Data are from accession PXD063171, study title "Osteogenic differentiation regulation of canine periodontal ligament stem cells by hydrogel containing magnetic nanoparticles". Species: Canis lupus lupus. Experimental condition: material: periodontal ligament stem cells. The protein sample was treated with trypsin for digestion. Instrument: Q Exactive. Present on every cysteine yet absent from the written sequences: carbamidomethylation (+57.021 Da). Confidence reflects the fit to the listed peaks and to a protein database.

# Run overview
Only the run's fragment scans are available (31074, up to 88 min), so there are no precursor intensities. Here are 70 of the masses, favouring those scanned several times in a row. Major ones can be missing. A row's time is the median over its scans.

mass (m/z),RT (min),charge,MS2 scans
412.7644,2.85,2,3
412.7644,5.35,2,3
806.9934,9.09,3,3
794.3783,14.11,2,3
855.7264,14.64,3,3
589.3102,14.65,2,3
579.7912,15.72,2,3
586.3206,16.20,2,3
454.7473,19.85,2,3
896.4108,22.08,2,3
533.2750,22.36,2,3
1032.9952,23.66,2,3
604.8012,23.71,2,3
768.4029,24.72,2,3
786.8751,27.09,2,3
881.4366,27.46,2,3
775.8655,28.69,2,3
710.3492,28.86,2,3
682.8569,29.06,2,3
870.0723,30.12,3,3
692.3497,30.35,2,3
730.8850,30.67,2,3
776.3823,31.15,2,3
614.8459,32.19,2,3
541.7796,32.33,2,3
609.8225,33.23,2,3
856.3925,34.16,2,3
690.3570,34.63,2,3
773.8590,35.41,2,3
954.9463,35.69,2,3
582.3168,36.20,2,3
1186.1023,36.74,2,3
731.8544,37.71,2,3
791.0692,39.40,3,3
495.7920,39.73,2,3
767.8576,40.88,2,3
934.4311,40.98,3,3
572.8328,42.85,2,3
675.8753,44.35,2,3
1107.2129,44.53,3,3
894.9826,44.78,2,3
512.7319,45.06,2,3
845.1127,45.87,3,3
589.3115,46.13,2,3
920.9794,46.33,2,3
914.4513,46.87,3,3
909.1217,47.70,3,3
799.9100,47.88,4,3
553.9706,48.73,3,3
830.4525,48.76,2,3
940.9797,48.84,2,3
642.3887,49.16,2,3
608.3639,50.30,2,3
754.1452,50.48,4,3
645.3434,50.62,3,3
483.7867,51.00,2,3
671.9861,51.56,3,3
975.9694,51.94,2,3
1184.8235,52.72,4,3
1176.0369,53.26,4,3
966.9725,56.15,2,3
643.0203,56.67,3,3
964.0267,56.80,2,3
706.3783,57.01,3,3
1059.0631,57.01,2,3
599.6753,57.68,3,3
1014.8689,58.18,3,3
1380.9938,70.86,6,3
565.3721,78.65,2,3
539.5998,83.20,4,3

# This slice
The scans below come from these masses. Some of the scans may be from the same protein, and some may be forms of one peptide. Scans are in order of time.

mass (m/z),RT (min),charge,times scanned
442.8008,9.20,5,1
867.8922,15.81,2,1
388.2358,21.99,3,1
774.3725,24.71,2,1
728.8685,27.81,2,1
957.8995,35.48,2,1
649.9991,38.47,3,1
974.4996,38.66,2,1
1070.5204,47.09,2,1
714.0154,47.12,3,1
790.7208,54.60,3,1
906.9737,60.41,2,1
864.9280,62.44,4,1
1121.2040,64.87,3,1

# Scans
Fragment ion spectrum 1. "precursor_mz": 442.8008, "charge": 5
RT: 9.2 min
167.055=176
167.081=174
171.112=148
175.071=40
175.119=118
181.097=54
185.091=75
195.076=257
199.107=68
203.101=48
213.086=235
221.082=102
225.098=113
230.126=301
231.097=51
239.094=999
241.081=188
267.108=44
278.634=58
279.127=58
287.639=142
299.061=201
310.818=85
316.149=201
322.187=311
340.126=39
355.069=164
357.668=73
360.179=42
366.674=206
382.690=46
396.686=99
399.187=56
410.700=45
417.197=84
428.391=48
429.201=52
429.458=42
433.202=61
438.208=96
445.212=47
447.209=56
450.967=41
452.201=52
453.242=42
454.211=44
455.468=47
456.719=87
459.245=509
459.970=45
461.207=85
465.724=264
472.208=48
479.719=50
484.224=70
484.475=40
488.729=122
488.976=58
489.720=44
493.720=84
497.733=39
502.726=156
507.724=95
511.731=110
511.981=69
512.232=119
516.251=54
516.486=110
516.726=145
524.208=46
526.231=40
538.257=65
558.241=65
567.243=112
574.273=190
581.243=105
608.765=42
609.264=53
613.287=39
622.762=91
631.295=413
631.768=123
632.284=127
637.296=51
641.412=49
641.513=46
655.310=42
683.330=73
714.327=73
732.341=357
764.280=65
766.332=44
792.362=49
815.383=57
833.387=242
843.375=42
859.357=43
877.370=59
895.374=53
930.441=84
Match: EEDSHTTLHETPTTGN[+0.9840]HFR, probability 99%
Protein: Phospholipid phosphatase 1 (PLPP1, A0A8C0PL90)
Assigned peaks: internal TP-CO = 171.112, y1 = 175.119, internal TP-H2O = 181.097, internal TT-H2O = 185.091, internal TP = 199.107, internal TT = 203.101, internal SH = 225.098, y3 2+ = 230.126, a2 = 231.097, b2-H2O = 241.081, internal HE = 267.108, y4-NH3 2+ = 279.127, y4 2+ = 287.639, y8 3+ = 310.818, y5 2+ = 316.149, y2 = 322.187, internal DSH = 340.126, y6-H2O 2+ = 357.668, y6 2+ = 366.674, y7 2+ = 417.197, internal ETPT = 429.201, y11 3+ = 433.202, internal HTTL = 453.242, y8-H2O 2+ = 456.719, y3 = 459.245, y8 2+ = 465.724, y9 2+ = 516.251, b9-H2O 2+ = 516.726, y14 3+ = 538.257, y4 = 574.273, b10-H2O 2+ = 581.243, internal PTTGN[+0.9840]H = 609.264, y5 = 631.295, b11-H2O 2+ = 631.768, y6-H2O = 714.327, y6 = 732.341, y7-H2O = 815.383, y7 = 833.387, b8-H2O = 895.374, y8 = 930.441

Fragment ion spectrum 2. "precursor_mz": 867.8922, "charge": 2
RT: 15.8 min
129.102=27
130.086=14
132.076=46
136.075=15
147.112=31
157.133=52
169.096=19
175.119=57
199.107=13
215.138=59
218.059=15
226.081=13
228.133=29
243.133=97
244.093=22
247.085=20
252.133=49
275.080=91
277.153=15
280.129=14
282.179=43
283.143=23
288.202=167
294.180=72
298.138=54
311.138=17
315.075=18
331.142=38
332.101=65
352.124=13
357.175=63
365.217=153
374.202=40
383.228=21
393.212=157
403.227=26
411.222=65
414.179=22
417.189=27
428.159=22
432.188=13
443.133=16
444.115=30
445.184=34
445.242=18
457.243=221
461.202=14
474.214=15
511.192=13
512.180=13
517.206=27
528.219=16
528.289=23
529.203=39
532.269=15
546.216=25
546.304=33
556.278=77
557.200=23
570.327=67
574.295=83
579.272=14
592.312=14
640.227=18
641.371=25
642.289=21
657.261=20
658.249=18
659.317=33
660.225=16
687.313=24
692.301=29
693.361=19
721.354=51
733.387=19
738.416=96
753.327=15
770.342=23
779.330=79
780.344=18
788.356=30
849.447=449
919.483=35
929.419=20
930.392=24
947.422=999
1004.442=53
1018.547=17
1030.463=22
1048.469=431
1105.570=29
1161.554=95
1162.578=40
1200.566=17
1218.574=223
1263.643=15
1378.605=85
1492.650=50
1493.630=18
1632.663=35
Match: LENCGLTPASCEDLR, probability 99%
Protein: Ribonuclease inhibitor (RNH1, A0A8I3Q8W6)
Assigned peaks: internal PA = 169.096, y1 = 175.119, internal TP = 199.107, a2 = 215.138, internal CG = 218.059, internal EN-H2O = 226.081, b2 = 243.133, internal EN = 244.093, internal NC-CO = 247.085, internal NC = 275.080, y2 = 288.202, internal CGL = 331.142, internal NCG = 332.101, b3 = 357.175, internal LTPA = 383.228, y3 = 403.227, internal CGLT = 432.188, internal NCGL = 445.184, y8 2+ = 474.214, b4 = 517.206, y4 = 532.269, b5-NH3 = 557.200, a6 = 659.317, internal PASCED = 660.225, b6 = 687.313, y5 = 692.301, b7-H2O = 770.342, y6 = 779.330, b7 = 788.356, y8-H2O = 929.419, y8-NH3 = 930.392, y8 = 947.422, y9-H2O = 1030.463, y9 = 1048.469, y10 = 1161.554, y11-H2O = 1200.566, y11 = 1218.574, y12 = 1378.605, y13 = 1492.650

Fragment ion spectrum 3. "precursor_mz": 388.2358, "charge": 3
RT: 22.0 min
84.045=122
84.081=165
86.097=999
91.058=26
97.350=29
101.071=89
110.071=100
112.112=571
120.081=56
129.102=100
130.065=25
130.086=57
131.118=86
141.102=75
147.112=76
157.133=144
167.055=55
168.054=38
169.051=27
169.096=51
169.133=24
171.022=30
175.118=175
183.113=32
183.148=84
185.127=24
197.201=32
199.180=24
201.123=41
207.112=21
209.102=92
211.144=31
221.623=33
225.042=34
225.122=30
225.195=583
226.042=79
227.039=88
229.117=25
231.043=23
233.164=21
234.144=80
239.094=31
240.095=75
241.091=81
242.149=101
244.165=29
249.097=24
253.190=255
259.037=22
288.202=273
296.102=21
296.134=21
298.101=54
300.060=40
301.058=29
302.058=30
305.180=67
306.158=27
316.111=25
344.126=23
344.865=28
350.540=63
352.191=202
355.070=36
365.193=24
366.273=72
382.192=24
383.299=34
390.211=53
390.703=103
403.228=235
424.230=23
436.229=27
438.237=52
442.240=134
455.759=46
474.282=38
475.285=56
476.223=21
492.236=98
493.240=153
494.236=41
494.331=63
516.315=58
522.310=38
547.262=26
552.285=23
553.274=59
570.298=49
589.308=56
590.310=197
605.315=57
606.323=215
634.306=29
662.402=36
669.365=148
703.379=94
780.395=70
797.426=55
Match: no reliable match

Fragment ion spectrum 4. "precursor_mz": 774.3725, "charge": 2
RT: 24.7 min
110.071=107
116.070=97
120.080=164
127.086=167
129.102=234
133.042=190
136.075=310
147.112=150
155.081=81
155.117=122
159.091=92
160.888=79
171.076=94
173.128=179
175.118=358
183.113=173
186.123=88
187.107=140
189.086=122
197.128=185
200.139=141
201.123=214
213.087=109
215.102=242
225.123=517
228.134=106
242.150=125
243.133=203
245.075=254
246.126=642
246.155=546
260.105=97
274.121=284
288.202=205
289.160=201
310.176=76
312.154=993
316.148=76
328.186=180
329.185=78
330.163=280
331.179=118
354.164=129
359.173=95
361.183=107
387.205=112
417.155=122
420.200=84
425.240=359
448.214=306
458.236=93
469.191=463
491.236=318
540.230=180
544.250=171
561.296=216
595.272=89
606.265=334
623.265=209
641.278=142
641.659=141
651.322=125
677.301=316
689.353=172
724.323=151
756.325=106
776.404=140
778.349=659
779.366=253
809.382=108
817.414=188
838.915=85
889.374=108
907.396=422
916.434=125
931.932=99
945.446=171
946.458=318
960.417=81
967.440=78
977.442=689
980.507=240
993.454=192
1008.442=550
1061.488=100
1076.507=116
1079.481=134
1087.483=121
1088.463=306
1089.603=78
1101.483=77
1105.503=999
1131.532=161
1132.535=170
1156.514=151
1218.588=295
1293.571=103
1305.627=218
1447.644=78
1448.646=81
Match: [+42.0106]-SLSIQCQQLSDAR, probability 90%
Protein: Ribonuclease inhibitor (RNH1, A0A8I3Q8W6)
Assigned peaks: imm C(cam) = 133.042, y1 = 175.118, b2-H2O = 225.123, b2 = 243.133, y2 = 246.155, b3-H2O = 312.154, internal LSD = 316.148, b3 = 330.163, y3 = 361.183, internal QCQ = 417.155, b4-H2O = 425.240, y4 = 448.214, y9-H2O 2+ = 544.250, y5 = 561.296, y6 = 689.353, y7 = 817.414, y8-NH3 = 960.417, y8 = 977.442, y9-H2O = 1087.483, y9-NH3 = 1088.463, y9 = 1105.503, y10 = 1218.588, y11 = 1305.627

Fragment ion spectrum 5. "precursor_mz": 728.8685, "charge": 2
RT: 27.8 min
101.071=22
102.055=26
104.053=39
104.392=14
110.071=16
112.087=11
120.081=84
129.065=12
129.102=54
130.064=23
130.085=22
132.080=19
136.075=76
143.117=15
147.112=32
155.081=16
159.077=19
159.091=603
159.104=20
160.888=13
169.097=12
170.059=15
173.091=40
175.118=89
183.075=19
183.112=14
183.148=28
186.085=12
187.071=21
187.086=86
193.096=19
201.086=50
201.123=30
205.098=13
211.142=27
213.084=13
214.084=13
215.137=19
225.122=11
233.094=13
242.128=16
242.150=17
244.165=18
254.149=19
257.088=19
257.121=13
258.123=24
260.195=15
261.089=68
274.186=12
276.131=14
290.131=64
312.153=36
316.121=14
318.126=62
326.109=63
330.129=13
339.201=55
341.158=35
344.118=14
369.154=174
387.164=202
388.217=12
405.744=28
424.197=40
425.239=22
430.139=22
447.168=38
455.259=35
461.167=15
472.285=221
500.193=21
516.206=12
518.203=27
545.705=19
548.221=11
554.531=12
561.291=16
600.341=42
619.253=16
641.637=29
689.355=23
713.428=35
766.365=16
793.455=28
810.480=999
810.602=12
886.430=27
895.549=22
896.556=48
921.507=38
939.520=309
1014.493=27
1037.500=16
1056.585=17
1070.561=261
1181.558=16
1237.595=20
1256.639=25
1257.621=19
Match: EAWMEPLQPTVR, probability 99%
Protein: RAS p21 protein activator 4B (RASA4B, A0A8P0TGI1)
Assigned peaks: imm Q = 101.071, a1 = 102.055, imm M = 104.053, imm R-NH3 = 112.087, imm W = 159.091, a2 = 173.091, y1 = 175.118, b2-H2O = 183.075, internal TV-H2O = 183.112, internal PL-CO = 183.148, b2 = 201.086, internal TV = 201.123, internal PL = 211.142, internal ME-CO = 233.094, internal LQ = 242.150, internal AW = 258.123, internal ME = 261.089, y2 = 274.186, internal WM-CO = 290.131, internal WM = 318.126, internal PLQ = 339.201, b3-H2O = 369.154, b3 = 387.164, y7 2+ = 405.744, internal WME = 447.168, y4-NH3 = 455.259, y4 = 472.285, b4-H2O = 500.193, b4 = 518.203, y5 = 600.341, y6 = 713.428, y7-NH3 = 793.455, y7 = 810.480, y8-H2O = 921.507, y8 = 939.520, y9 = 1070.561, y10 = 1256.639

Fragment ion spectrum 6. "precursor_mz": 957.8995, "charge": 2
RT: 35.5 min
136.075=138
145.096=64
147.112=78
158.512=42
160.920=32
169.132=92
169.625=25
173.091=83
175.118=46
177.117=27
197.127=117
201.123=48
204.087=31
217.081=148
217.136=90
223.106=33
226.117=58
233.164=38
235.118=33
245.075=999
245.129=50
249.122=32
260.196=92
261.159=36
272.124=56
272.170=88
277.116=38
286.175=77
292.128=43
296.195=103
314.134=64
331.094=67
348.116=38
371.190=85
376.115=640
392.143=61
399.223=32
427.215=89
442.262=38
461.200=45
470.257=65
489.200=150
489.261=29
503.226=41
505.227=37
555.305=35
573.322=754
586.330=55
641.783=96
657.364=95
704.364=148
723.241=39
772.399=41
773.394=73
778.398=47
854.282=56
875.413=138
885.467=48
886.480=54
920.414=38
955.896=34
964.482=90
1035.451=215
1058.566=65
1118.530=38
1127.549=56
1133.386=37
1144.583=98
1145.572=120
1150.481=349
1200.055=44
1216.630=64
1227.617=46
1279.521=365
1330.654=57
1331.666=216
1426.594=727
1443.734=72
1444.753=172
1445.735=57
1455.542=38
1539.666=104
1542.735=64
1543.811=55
Match: DEMIFEDCGNMPSEIK, probability 99%
Protein: Sodium/potassium-transporting ATPase subunit beta-1 (ATP1B1, P06583)
Assigned peaks: y1 = 147.112, a2 = 217.081, internal MI-CO = 217.136, internal IF-CO = 233.164, b2 = 245.075, internal MI = 245.129, internal FE-CO = 249.122, y2 = 260.196, internal IF = 261.159, internal FE = 277.116, internal PSE = 314.134, a3 = 348.116, b3 = 376.115, internal FED = 392.143, internal PSEI = 427.215, a4 = 461.200, b4 = 489.200, internal IFED = 505.227, y5-H2O = 555.305, y5 = 573.322, y6 = 704.364, y8 = 875.413, y9 = 1035.451, y10 = 1150.481, y11 = 1279.521, y12 = 1426.594, y13 = 1539.666

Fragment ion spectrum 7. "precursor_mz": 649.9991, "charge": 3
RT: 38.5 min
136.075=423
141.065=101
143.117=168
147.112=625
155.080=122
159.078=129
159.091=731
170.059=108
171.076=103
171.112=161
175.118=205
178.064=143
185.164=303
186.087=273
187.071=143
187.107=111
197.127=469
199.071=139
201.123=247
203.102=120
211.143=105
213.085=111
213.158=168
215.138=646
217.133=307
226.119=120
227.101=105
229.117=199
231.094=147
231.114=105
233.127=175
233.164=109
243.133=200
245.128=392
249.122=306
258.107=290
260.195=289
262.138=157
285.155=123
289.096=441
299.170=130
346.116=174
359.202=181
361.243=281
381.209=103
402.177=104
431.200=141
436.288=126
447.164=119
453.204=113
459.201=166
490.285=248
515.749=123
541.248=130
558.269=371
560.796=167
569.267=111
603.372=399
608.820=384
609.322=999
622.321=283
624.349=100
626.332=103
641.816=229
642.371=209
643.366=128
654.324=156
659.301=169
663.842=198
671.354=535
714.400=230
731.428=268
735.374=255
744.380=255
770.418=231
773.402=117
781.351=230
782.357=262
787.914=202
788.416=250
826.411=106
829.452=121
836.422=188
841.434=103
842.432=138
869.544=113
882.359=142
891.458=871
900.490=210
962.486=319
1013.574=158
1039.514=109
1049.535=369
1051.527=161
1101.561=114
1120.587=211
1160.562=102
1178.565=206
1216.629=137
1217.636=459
Match: VLCQGLVESACQLETLK, probability 99%
Protein: Ribonuclease inhibitor (RNH1, A0A8I3Q8W6)
Assigned peaks: y1 = 147.112, a2 = 185.164, b2 = 213.158, y2 = 260.195, internal QGL = 299.170, internal CQG = 346.116, y3 = 361.243, internal LCQ = 402.177, internal SACQ = 447.164, internal LCQG = 459.201, y4 = 490.285, b5-NH3 = 541.248, b5 = 558.269, y5 = 603.372, b6-NH3 = 654.324, b6 = 671.354, y6-NH3 = 714.400, y6 = 731.428, b7 = 770.418, y7 = 891.458, y8 = 962.486, b10-H2O = 1039.514, y9 = 1049.535, y10-H2O = 1160.562, y10 = 1178.565

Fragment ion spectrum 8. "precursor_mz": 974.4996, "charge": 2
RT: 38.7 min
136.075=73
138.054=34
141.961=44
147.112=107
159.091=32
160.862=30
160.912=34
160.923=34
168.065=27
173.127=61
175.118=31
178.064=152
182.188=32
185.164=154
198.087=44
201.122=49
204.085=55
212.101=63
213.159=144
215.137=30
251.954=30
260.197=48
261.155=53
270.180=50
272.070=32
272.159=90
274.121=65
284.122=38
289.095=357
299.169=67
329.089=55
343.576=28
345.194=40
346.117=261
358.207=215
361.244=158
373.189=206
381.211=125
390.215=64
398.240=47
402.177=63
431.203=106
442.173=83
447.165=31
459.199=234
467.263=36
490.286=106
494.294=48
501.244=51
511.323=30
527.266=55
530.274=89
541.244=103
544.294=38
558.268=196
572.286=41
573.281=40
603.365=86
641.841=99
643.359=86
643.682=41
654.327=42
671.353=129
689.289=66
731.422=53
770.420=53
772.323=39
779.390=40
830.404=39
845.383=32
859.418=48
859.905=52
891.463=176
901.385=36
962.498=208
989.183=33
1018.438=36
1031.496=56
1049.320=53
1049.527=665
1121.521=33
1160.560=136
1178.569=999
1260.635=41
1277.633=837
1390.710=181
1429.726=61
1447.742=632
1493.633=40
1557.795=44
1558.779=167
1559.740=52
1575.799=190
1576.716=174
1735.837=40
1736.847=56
The same neutral mass as scan 7, at another charge and at about the same time. Recurring here: scan 7's y3, y4, y5, y6, y7, y8, y9 and y10.
Match: VLCQGLVESACQLETLK, probability 99%
Protein: Ribonuclease inhibitor (RNH1, A0A8I3Q8W6)
Assigned peaks: y1 = 147.112, a2 = 185.164, b2 = 213.159, internal TL = 215.137, y2 = 260.197, internal GLV = 270.180, internal LC = 274.121, internal CQ = 289.095, internal QGL = 299.169, a3 = 345.194, internal CQG = 346.117, y3 = 361.244, b3 = 373.189, internal QGLV = 398.240, internal LCQ = 402.177, internal SACQ = 447.165, internal LCQG = 459.199, y4 = 490.286, b4 = 501.244, a5 = 530.274, b5-NH3 = 541.244, b5 = 558.268, y5 = 603.365, a6 = 643.359, b6-NH3 = 654.327, b6 = 671.353, y6 = 731.422, b7 = 770.420, y14-H2O 2+ = 779.390, y15-H2O 2+ = 859.418, y15-NH3 2+ = 859.905, y7 = 891.463, y8 = 962.498, y9 = 1049.527, y10-H2O = 1160.560, y10 = 1178.569, y11 = 1277.633, y12 = 1390.710, y13-H2O = 1429.726, y13 = 1447.742, y14-H2O = 1557.795, y14-NH3 = 1558.779, y14 = 1575.799, y15 = 1735.837, y15 iso1 = 1736.847

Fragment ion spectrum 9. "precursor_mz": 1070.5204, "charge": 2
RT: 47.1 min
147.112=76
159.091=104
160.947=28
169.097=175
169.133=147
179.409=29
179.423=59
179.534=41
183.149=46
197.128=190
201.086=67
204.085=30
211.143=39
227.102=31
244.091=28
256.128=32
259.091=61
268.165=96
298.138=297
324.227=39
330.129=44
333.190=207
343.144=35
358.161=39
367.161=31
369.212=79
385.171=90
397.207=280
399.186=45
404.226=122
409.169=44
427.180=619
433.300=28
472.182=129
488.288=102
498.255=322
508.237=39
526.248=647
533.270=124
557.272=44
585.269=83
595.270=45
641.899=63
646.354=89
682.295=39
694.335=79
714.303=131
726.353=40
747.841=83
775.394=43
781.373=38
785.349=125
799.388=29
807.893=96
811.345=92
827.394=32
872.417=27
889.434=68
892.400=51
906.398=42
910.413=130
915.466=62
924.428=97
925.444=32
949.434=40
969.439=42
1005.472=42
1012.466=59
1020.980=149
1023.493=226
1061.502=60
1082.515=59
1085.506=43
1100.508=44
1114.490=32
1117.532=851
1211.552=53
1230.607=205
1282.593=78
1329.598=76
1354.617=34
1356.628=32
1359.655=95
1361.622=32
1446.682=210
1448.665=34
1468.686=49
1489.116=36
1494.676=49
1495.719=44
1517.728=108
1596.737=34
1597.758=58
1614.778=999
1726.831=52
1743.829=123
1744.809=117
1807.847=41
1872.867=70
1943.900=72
Match: VPAEEPASELPMNEIEAWK, probability 99%
Protein: 5'-3' exonuclease PLD3 (PLD3, A0A8C0SB92)
Assigned peaks: y1 = 147.112, imm W = 159.091, internal PA = 169.097, a2 = 169.133, internal LP-CO = 183.149, b2 = 197.128, internal AE = 201.086, internal LP = 211.143, internal EP = 227.102, internal NE = 244.091, internal PAS = 256.128, internal EE = 259.091, b3 = 268.165, internal PAE = 298.138, internal AEE = 330.129, y2 = 333.190, internal PMN = 343.144, a4 = 369.212, internal EPAS = 385.171, b4 = 397.207, y3 = 404.226, internal PAEE = 427.180, internal PMNE = 472.182, a5 = 498.255, b5-H2O = 508.237, b5 = 526.248, y4 = 533.270, internal PMNEI = 585.269, internal PAEEPA = 595.270, y5 = 646.354, b7 = 694.335, y6 = 775.394, b8 = 781.373, y14-NH3 2+ = 799.388, y14 2+ = 807.893, y15 2+ = 872.417, y7 = 889.434, b9-H2O = 892.400, b9 = 910.413, b10-H2O = 1005.472, y18-NH3 2+ = 1012.466, y18 2+ = 1020.980, b10 = 1023.493, precursor-H2O 2+ = 1061.502, y9-NH3 = 1100.508, y9 = 1117.532, y10 = 1230.607, y11 = 1359.655, y12 = 1446.682, b14 = 1494.676, y13 = 1517.728, y14-NH3 = 1597.758, y14 = 1614.778, y15 = 1743.829, b17 = 1807.847, y16 = 1872.867, y17 = 1943.900

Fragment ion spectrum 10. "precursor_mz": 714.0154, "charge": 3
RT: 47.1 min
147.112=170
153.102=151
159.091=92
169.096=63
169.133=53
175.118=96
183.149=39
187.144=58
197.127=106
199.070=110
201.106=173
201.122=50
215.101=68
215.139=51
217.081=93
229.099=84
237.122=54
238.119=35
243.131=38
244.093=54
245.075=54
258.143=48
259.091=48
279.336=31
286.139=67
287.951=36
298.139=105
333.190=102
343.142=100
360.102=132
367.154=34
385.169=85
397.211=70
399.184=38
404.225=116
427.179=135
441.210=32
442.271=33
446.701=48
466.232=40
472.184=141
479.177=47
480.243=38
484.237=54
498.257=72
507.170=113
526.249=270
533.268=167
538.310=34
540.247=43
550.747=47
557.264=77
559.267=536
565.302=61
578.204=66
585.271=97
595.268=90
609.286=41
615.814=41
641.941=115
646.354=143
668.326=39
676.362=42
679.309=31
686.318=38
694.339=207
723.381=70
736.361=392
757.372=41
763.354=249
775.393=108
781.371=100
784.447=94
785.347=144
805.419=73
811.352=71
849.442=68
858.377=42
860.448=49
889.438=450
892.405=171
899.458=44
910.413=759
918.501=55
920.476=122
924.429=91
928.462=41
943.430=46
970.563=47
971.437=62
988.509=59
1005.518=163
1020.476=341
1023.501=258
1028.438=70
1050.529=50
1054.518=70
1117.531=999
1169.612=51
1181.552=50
Same neutral mass as scan 9, in a different charge state and at about the same time. Shared peaks include scan 9's y1, y2, y3, y4, y5, y6, y7 and y9.
Match: VPAEEPASELPMNEIEAWK, probability 99%
Protein: 5'-3' exonuclease PLD3 (PLD3, A0A8C0SB92)
Assigned peaks: y1 = 147.112, imm W = 159.091, internal PA = 169.096, a2 = 169.133, b2 = 197.127, internal SE-H2O = 199.070, internal PM-CO = 201.106, internal EL-CO = 215.139, internal SE = 217.081, internal PM = 229.099, internal EL = 243.131, internal NE = 244.093, internal EE = 259.091, internal PAE = 298.139, y2 = 333.190, internal PMN = 343.142, internal EPAS = 385.169, b4 = 397.211, y3 = 404.225, internal PAEE = 427.179, internal PMNE = 472.184, a5 = 498.257, b5 = 526.249, y4 = 533.268, y9 2+ = 559.267, internal PMNEI = 585.271, internal PAEEPA = 595.268, y10 2+ = 615.814, y5 = 646.354, b7 = 694.339, b8-H2O = 763.354, y6 = 775.393, b8 = 781.371, y7 = 889.438, b9-H2O = 892.405, b9 = 910.413, y8 = 1020.476, b10 = 1023.501, y9 = 1117.531

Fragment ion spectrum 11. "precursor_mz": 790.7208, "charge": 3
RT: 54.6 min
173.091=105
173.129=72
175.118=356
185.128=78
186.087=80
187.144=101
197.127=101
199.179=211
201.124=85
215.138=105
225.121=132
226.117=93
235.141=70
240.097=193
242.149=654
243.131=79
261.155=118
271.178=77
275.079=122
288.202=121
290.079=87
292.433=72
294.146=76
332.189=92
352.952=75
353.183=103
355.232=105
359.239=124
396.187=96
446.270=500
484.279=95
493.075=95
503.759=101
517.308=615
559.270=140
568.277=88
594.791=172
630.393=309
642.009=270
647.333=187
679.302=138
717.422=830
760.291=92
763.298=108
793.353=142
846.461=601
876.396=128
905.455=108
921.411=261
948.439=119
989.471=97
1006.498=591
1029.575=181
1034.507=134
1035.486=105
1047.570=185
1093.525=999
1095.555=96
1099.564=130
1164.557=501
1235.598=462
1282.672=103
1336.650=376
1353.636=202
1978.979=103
Match: LQLEYCNLTAASCESLASALR, probability 99%
Protein: Ribonuclease inhibitor (RNH1, A0A8I3Q8W6)
Assigned peaks: internal TA = 173.091, internal SL-CO = 173.129, y1 = 175.118, internal LA = 185.128, internal LT-CO = 187.144, internal LT-H2O = 197.127, internal SL = 201.124, internal LT = 215.138, b2-NH3 = 225.121, b2 = 242.149, internal LE = 243.131, y2-NH3 = 271.178, internal CN = 275.079, y2 = 288.202, internal CE = 290.079, b3 = 355.232, y3 = 359.239, y4 = 446.270, b4 = 484.279, y5 = 517.308, y6 = 630.393, b5 = 647.333, y7 = 717.422, y8 = 846.461, b7 = 921.411, y9-NH3 = 989.471, y9 = 1006.498, b8 = 1034.507, y10 = 1093.525, y11 = 1164.557, y12 = 1235.598, y13 = 1336.650

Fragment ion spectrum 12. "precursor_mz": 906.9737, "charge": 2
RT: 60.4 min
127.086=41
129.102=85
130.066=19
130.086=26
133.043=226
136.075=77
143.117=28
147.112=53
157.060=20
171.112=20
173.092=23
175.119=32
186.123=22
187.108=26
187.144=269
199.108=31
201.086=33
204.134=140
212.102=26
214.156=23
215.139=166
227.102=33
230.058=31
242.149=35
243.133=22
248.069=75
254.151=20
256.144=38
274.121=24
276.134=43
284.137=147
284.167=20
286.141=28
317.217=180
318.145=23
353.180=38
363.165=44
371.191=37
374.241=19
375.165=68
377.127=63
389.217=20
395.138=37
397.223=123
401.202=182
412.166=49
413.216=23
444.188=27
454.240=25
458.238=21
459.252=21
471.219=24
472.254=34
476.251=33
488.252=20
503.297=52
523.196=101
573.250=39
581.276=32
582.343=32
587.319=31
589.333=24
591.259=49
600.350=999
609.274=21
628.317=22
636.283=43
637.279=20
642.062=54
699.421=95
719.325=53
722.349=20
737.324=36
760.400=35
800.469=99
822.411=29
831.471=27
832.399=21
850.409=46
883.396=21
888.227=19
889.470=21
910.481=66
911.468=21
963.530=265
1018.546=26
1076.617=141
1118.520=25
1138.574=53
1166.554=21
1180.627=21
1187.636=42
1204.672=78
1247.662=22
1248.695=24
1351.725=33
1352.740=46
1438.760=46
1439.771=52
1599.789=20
Match: TLCSFQIYTVPWLGK, probability 99%
Protein: Cystatin domain-containing protein (A0A8C0P7S5)
Assigned peaks: y1-H2O = 129.102, y1-NH3 = 130.086, imm C(cam) = 133.043, imm Y = 136.075, internal LG-CO = 143.117, y1 = 147.112, internal LG = 171.112, y2-H2O = 186.123, y2-NH3 = 187.108, a2 = 187.144, y2 = 204.134, internal QI-CO = 214.156, b2 = 215.139, internal CS-H2O = 230.058, internal QI = 242.149, internal CS = 248.069, internal PW-CO = 256.144, internal LC = 274.121, internal FQ = 276.134, internal PW = 284.137, y3 = 317.217, internal SFQ = 363.165, b3 = 375.165, internal CSF-H2O = 377.127, internal FQI = 389.217, internal CSF = 395.138, internal PWL = 397.223, b4-H2O = 444.188, internal SFQI = 476.251, y4 = 503.297, internal CSFQ = 523.196, a5 = 581.276, b5-H2O = 591.259, y5 = 600.350, b5 = 609.274, y6 = 699.421, b6-H2O = 719.325, b6 = 737.324, y7 = 800.469, b7-H2O = 832.399, b7 = 850.409, y8 = 963.530, y9 = 1076.617, y10-NH3 = 1187.636, y10 = 1204.672, y11 = 1351.725, y11 iso1 = 1352.740, y12 = 1438.760, y12 iso1 = 1439.771

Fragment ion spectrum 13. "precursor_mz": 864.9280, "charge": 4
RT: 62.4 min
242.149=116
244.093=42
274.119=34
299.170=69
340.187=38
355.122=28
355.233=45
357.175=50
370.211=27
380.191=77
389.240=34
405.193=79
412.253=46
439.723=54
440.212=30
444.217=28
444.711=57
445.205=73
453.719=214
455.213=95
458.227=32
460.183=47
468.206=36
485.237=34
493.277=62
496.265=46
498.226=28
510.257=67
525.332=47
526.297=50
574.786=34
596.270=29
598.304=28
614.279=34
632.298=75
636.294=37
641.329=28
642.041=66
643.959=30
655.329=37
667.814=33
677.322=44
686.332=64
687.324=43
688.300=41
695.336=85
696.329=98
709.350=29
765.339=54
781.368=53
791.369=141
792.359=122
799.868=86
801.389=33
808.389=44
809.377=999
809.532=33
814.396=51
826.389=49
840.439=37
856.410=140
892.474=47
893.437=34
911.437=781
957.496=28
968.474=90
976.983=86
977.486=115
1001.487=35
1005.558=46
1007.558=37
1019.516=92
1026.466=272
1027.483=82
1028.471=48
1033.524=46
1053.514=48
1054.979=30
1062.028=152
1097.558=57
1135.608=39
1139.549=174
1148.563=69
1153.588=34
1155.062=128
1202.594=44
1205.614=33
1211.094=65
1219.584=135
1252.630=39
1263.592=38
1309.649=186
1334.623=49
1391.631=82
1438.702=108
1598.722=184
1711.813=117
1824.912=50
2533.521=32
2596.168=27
Match: ELHLSDNPLEDAGLQLLCEGLLDPQCHLEK, probability 99%
Protein: Ribonuclease inhibitor (RNH1, A0A8I3Q8W6)
Assigned peaks: internal LQ = 242.149, internal DAG = 244.093, internal GLQ = 299.170, internal PLE = 340.187, internal LQL = 355.233, internal DAGL = 357.175, internal AGLQ = 370.211, b3 = 380.191, y3 = 389.240, b7 2+ = 405.193, internal GLQL = 412.253, internal DNPL = 440.212, b8-H2O 2+ = 444.711, b8-NH3 2+ = 445.205, b8 2+ = 453.719, internal PLED = 455.213, internal LCEG = 460.183, b4 = 493.277, b9 2+ = 510.257, y4 = 526.297, b10 2+ = 574.786, b11 2+ = 632.298, internal PQCHL = 636.294, y11 2+ = 655.329, b12 2+ = 667.814, b6-H2O = 677.322, y5 = 686.332, b13-H2O 2+ = 687.324, b6 = 695.336, b13 2+ = 696.329, internal PQCHLE = 765.339, b7-H2O = 791.369, b7-NH3 = 792.359, y13 2+ = 799.868, b15-NH3 2+ = 808.389, b7 = 809.377, y6 = 814.396, y14 2+ = 856.410, y7-H2O = 893.437, y7 = 911.437, y16-NH3 2+ = 968.474, y16 2+ = 976.983, y16 2+ iso1 = 977.486, b9-H2O = 1001.487, b9 = 1019.516, y8 = 1026.466, y17 2+ = 1033.524, y18-NH3 2+ = 1053.514, y18 2+ = 1062.028, y19 2+ = 1097.558, y9 = 1139.549, b10 = 1148.563, y20 2+ = 1155.062, y21-NH3 2+ = 1211.094, y21 2+ = 1219.584, y10 = 1252.630, b11 = 1263.592, y11 = 1309.649, b12 = 1334.623, b13 = 1391.631, y12 = 1438.702, y13 = 1598.722, y14 = 1711.813, y15 = 1824.912

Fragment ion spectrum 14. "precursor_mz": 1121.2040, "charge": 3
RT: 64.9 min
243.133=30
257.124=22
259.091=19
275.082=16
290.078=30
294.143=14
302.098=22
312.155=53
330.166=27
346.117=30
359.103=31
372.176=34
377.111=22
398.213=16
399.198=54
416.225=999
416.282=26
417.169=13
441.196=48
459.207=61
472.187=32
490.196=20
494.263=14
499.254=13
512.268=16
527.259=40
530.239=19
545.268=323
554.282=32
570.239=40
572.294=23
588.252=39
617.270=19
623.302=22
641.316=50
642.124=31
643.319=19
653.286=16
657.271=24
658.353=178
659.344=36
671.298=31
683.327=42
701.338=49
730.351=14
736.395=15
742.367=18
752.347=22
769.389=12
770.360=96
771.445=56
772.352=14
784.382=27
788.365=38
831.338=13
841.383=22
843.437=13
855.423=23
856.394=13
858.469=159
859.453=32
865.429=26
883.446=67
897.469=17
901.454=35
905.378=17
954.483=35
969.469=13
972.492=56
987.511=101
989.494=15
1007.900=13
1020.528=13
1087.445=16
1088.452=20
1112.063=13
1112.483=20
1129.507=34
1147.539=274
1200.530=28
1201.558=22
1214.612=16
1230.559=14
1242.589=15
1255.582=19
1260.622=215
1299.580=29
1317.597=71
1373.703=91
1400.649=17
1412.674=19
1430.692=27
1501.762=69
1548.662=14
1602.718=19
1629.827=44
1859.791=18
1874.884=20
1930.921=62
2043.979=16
Match: ESLEELSLACNALGDEGAQLLCESLLEPGSR with an M+1 precursor, probability 99%
Protein: Ribonuclease inhibitor (RNH1, A0A8I3Q8W6)
Assigned peaks: internal LE = 243.133, internal GAQ = 257.124, internal EE = 259.091, internal CN = 275.082, internal CE = 290.078, internal GDE = 302.098, b3-H2O = 312.155, b3 = 330.166, internal ACN = 346.117, internal CES-H2O = 359.103, internal LEE = 372.176, internal CES = 377.111, y4-H2O = 398.213, y4-NH3 = 399.198, y4 = 416.225, b4-H2O = 441.196, b4 = 459.207, internal LCES = 490.196, y9 2+ = 494.263, y5-H2O = 527.259, y5 = 545.268, b5-H2O = 570.239, b5 = 588.252, y6-NH3 = 641.316, y6 = 658.353, b6-H2O = 683.327, b6 = 701.338, b7-H2O = 770.360, y7 = 771.445, b7 = 788.365, y8 = 858.469, b8-H2O = 883.446, b8 = 901.454, b9-H2O = 954.483, b9 = 972.492, y9 = 987.511, y10 = 1147.539, y23 2+ = 1230.559, y11 = 1260.622, b12-H2O = 1299.580, b12 = 1317.597, y12 = 1373.703, b13-H2O = 1412.674, b13 = 1430.692, y13 = 1501.762, b15 = 1602.718, y15 = 1629.827, y18 = 1930.921, y19 = 2043.979

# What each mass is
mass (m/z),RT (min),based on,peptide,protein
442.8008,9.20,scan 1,EEDSHTTLHETPTTGN[+0.9840]HFR,PLPP1
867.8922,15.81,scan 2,LENCGLTPASCEDLR,RNH1
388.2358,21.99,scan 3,unknown,-
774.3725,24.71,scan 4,[+42.0106]-SLSIQCQQLSDAR,RNH1
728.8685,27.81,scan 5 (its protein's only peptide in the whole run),EAWMEPLQPTVR,RASA4B (rests on one peptide)
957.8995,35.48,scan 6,DEMIFEDCGNMPSEIK,ATP1B1
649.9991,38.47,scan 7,VLCQGLVESACQLETLK,RNH1
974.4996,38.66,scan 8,VLCQGLVESACQLETLK,RNH1
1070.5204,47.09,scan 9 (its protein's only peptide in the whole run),VPAEEPASELPMNEIEAWK,PLD3 (rests on one peptide)
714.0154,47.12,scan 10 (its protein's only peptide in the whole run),VPAEEPASELPMNEIEAWK,PLD3 (rests on one peptide)
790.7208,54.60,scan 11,LQLEYCNLTAASCESLASALR,RNH1
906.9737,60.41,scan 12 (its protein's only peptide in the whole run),TLCSFQIYTVPWLGK,Cystatin domain-containing protein (A0A8C0P7S5) (rests on one peptide)
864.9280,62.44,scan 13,ELHLSDNPLEDAGLQLLCEGLLDPQCHLEK,RNH1
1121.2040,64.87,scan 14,ESLEELSLACNALGDEGAQLLCESLLEPGSR with an M+1 precursor,RNH1

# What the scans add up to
- Scans 2, 4, 7, 8, 11, 13 and 14: 6 peptides of Ribonuclease inhibitor (RNH1, A0A8I3Q8W6). These scans cover residues 4-16, 114-164, 186-217 and 281-311 of its 458 residues.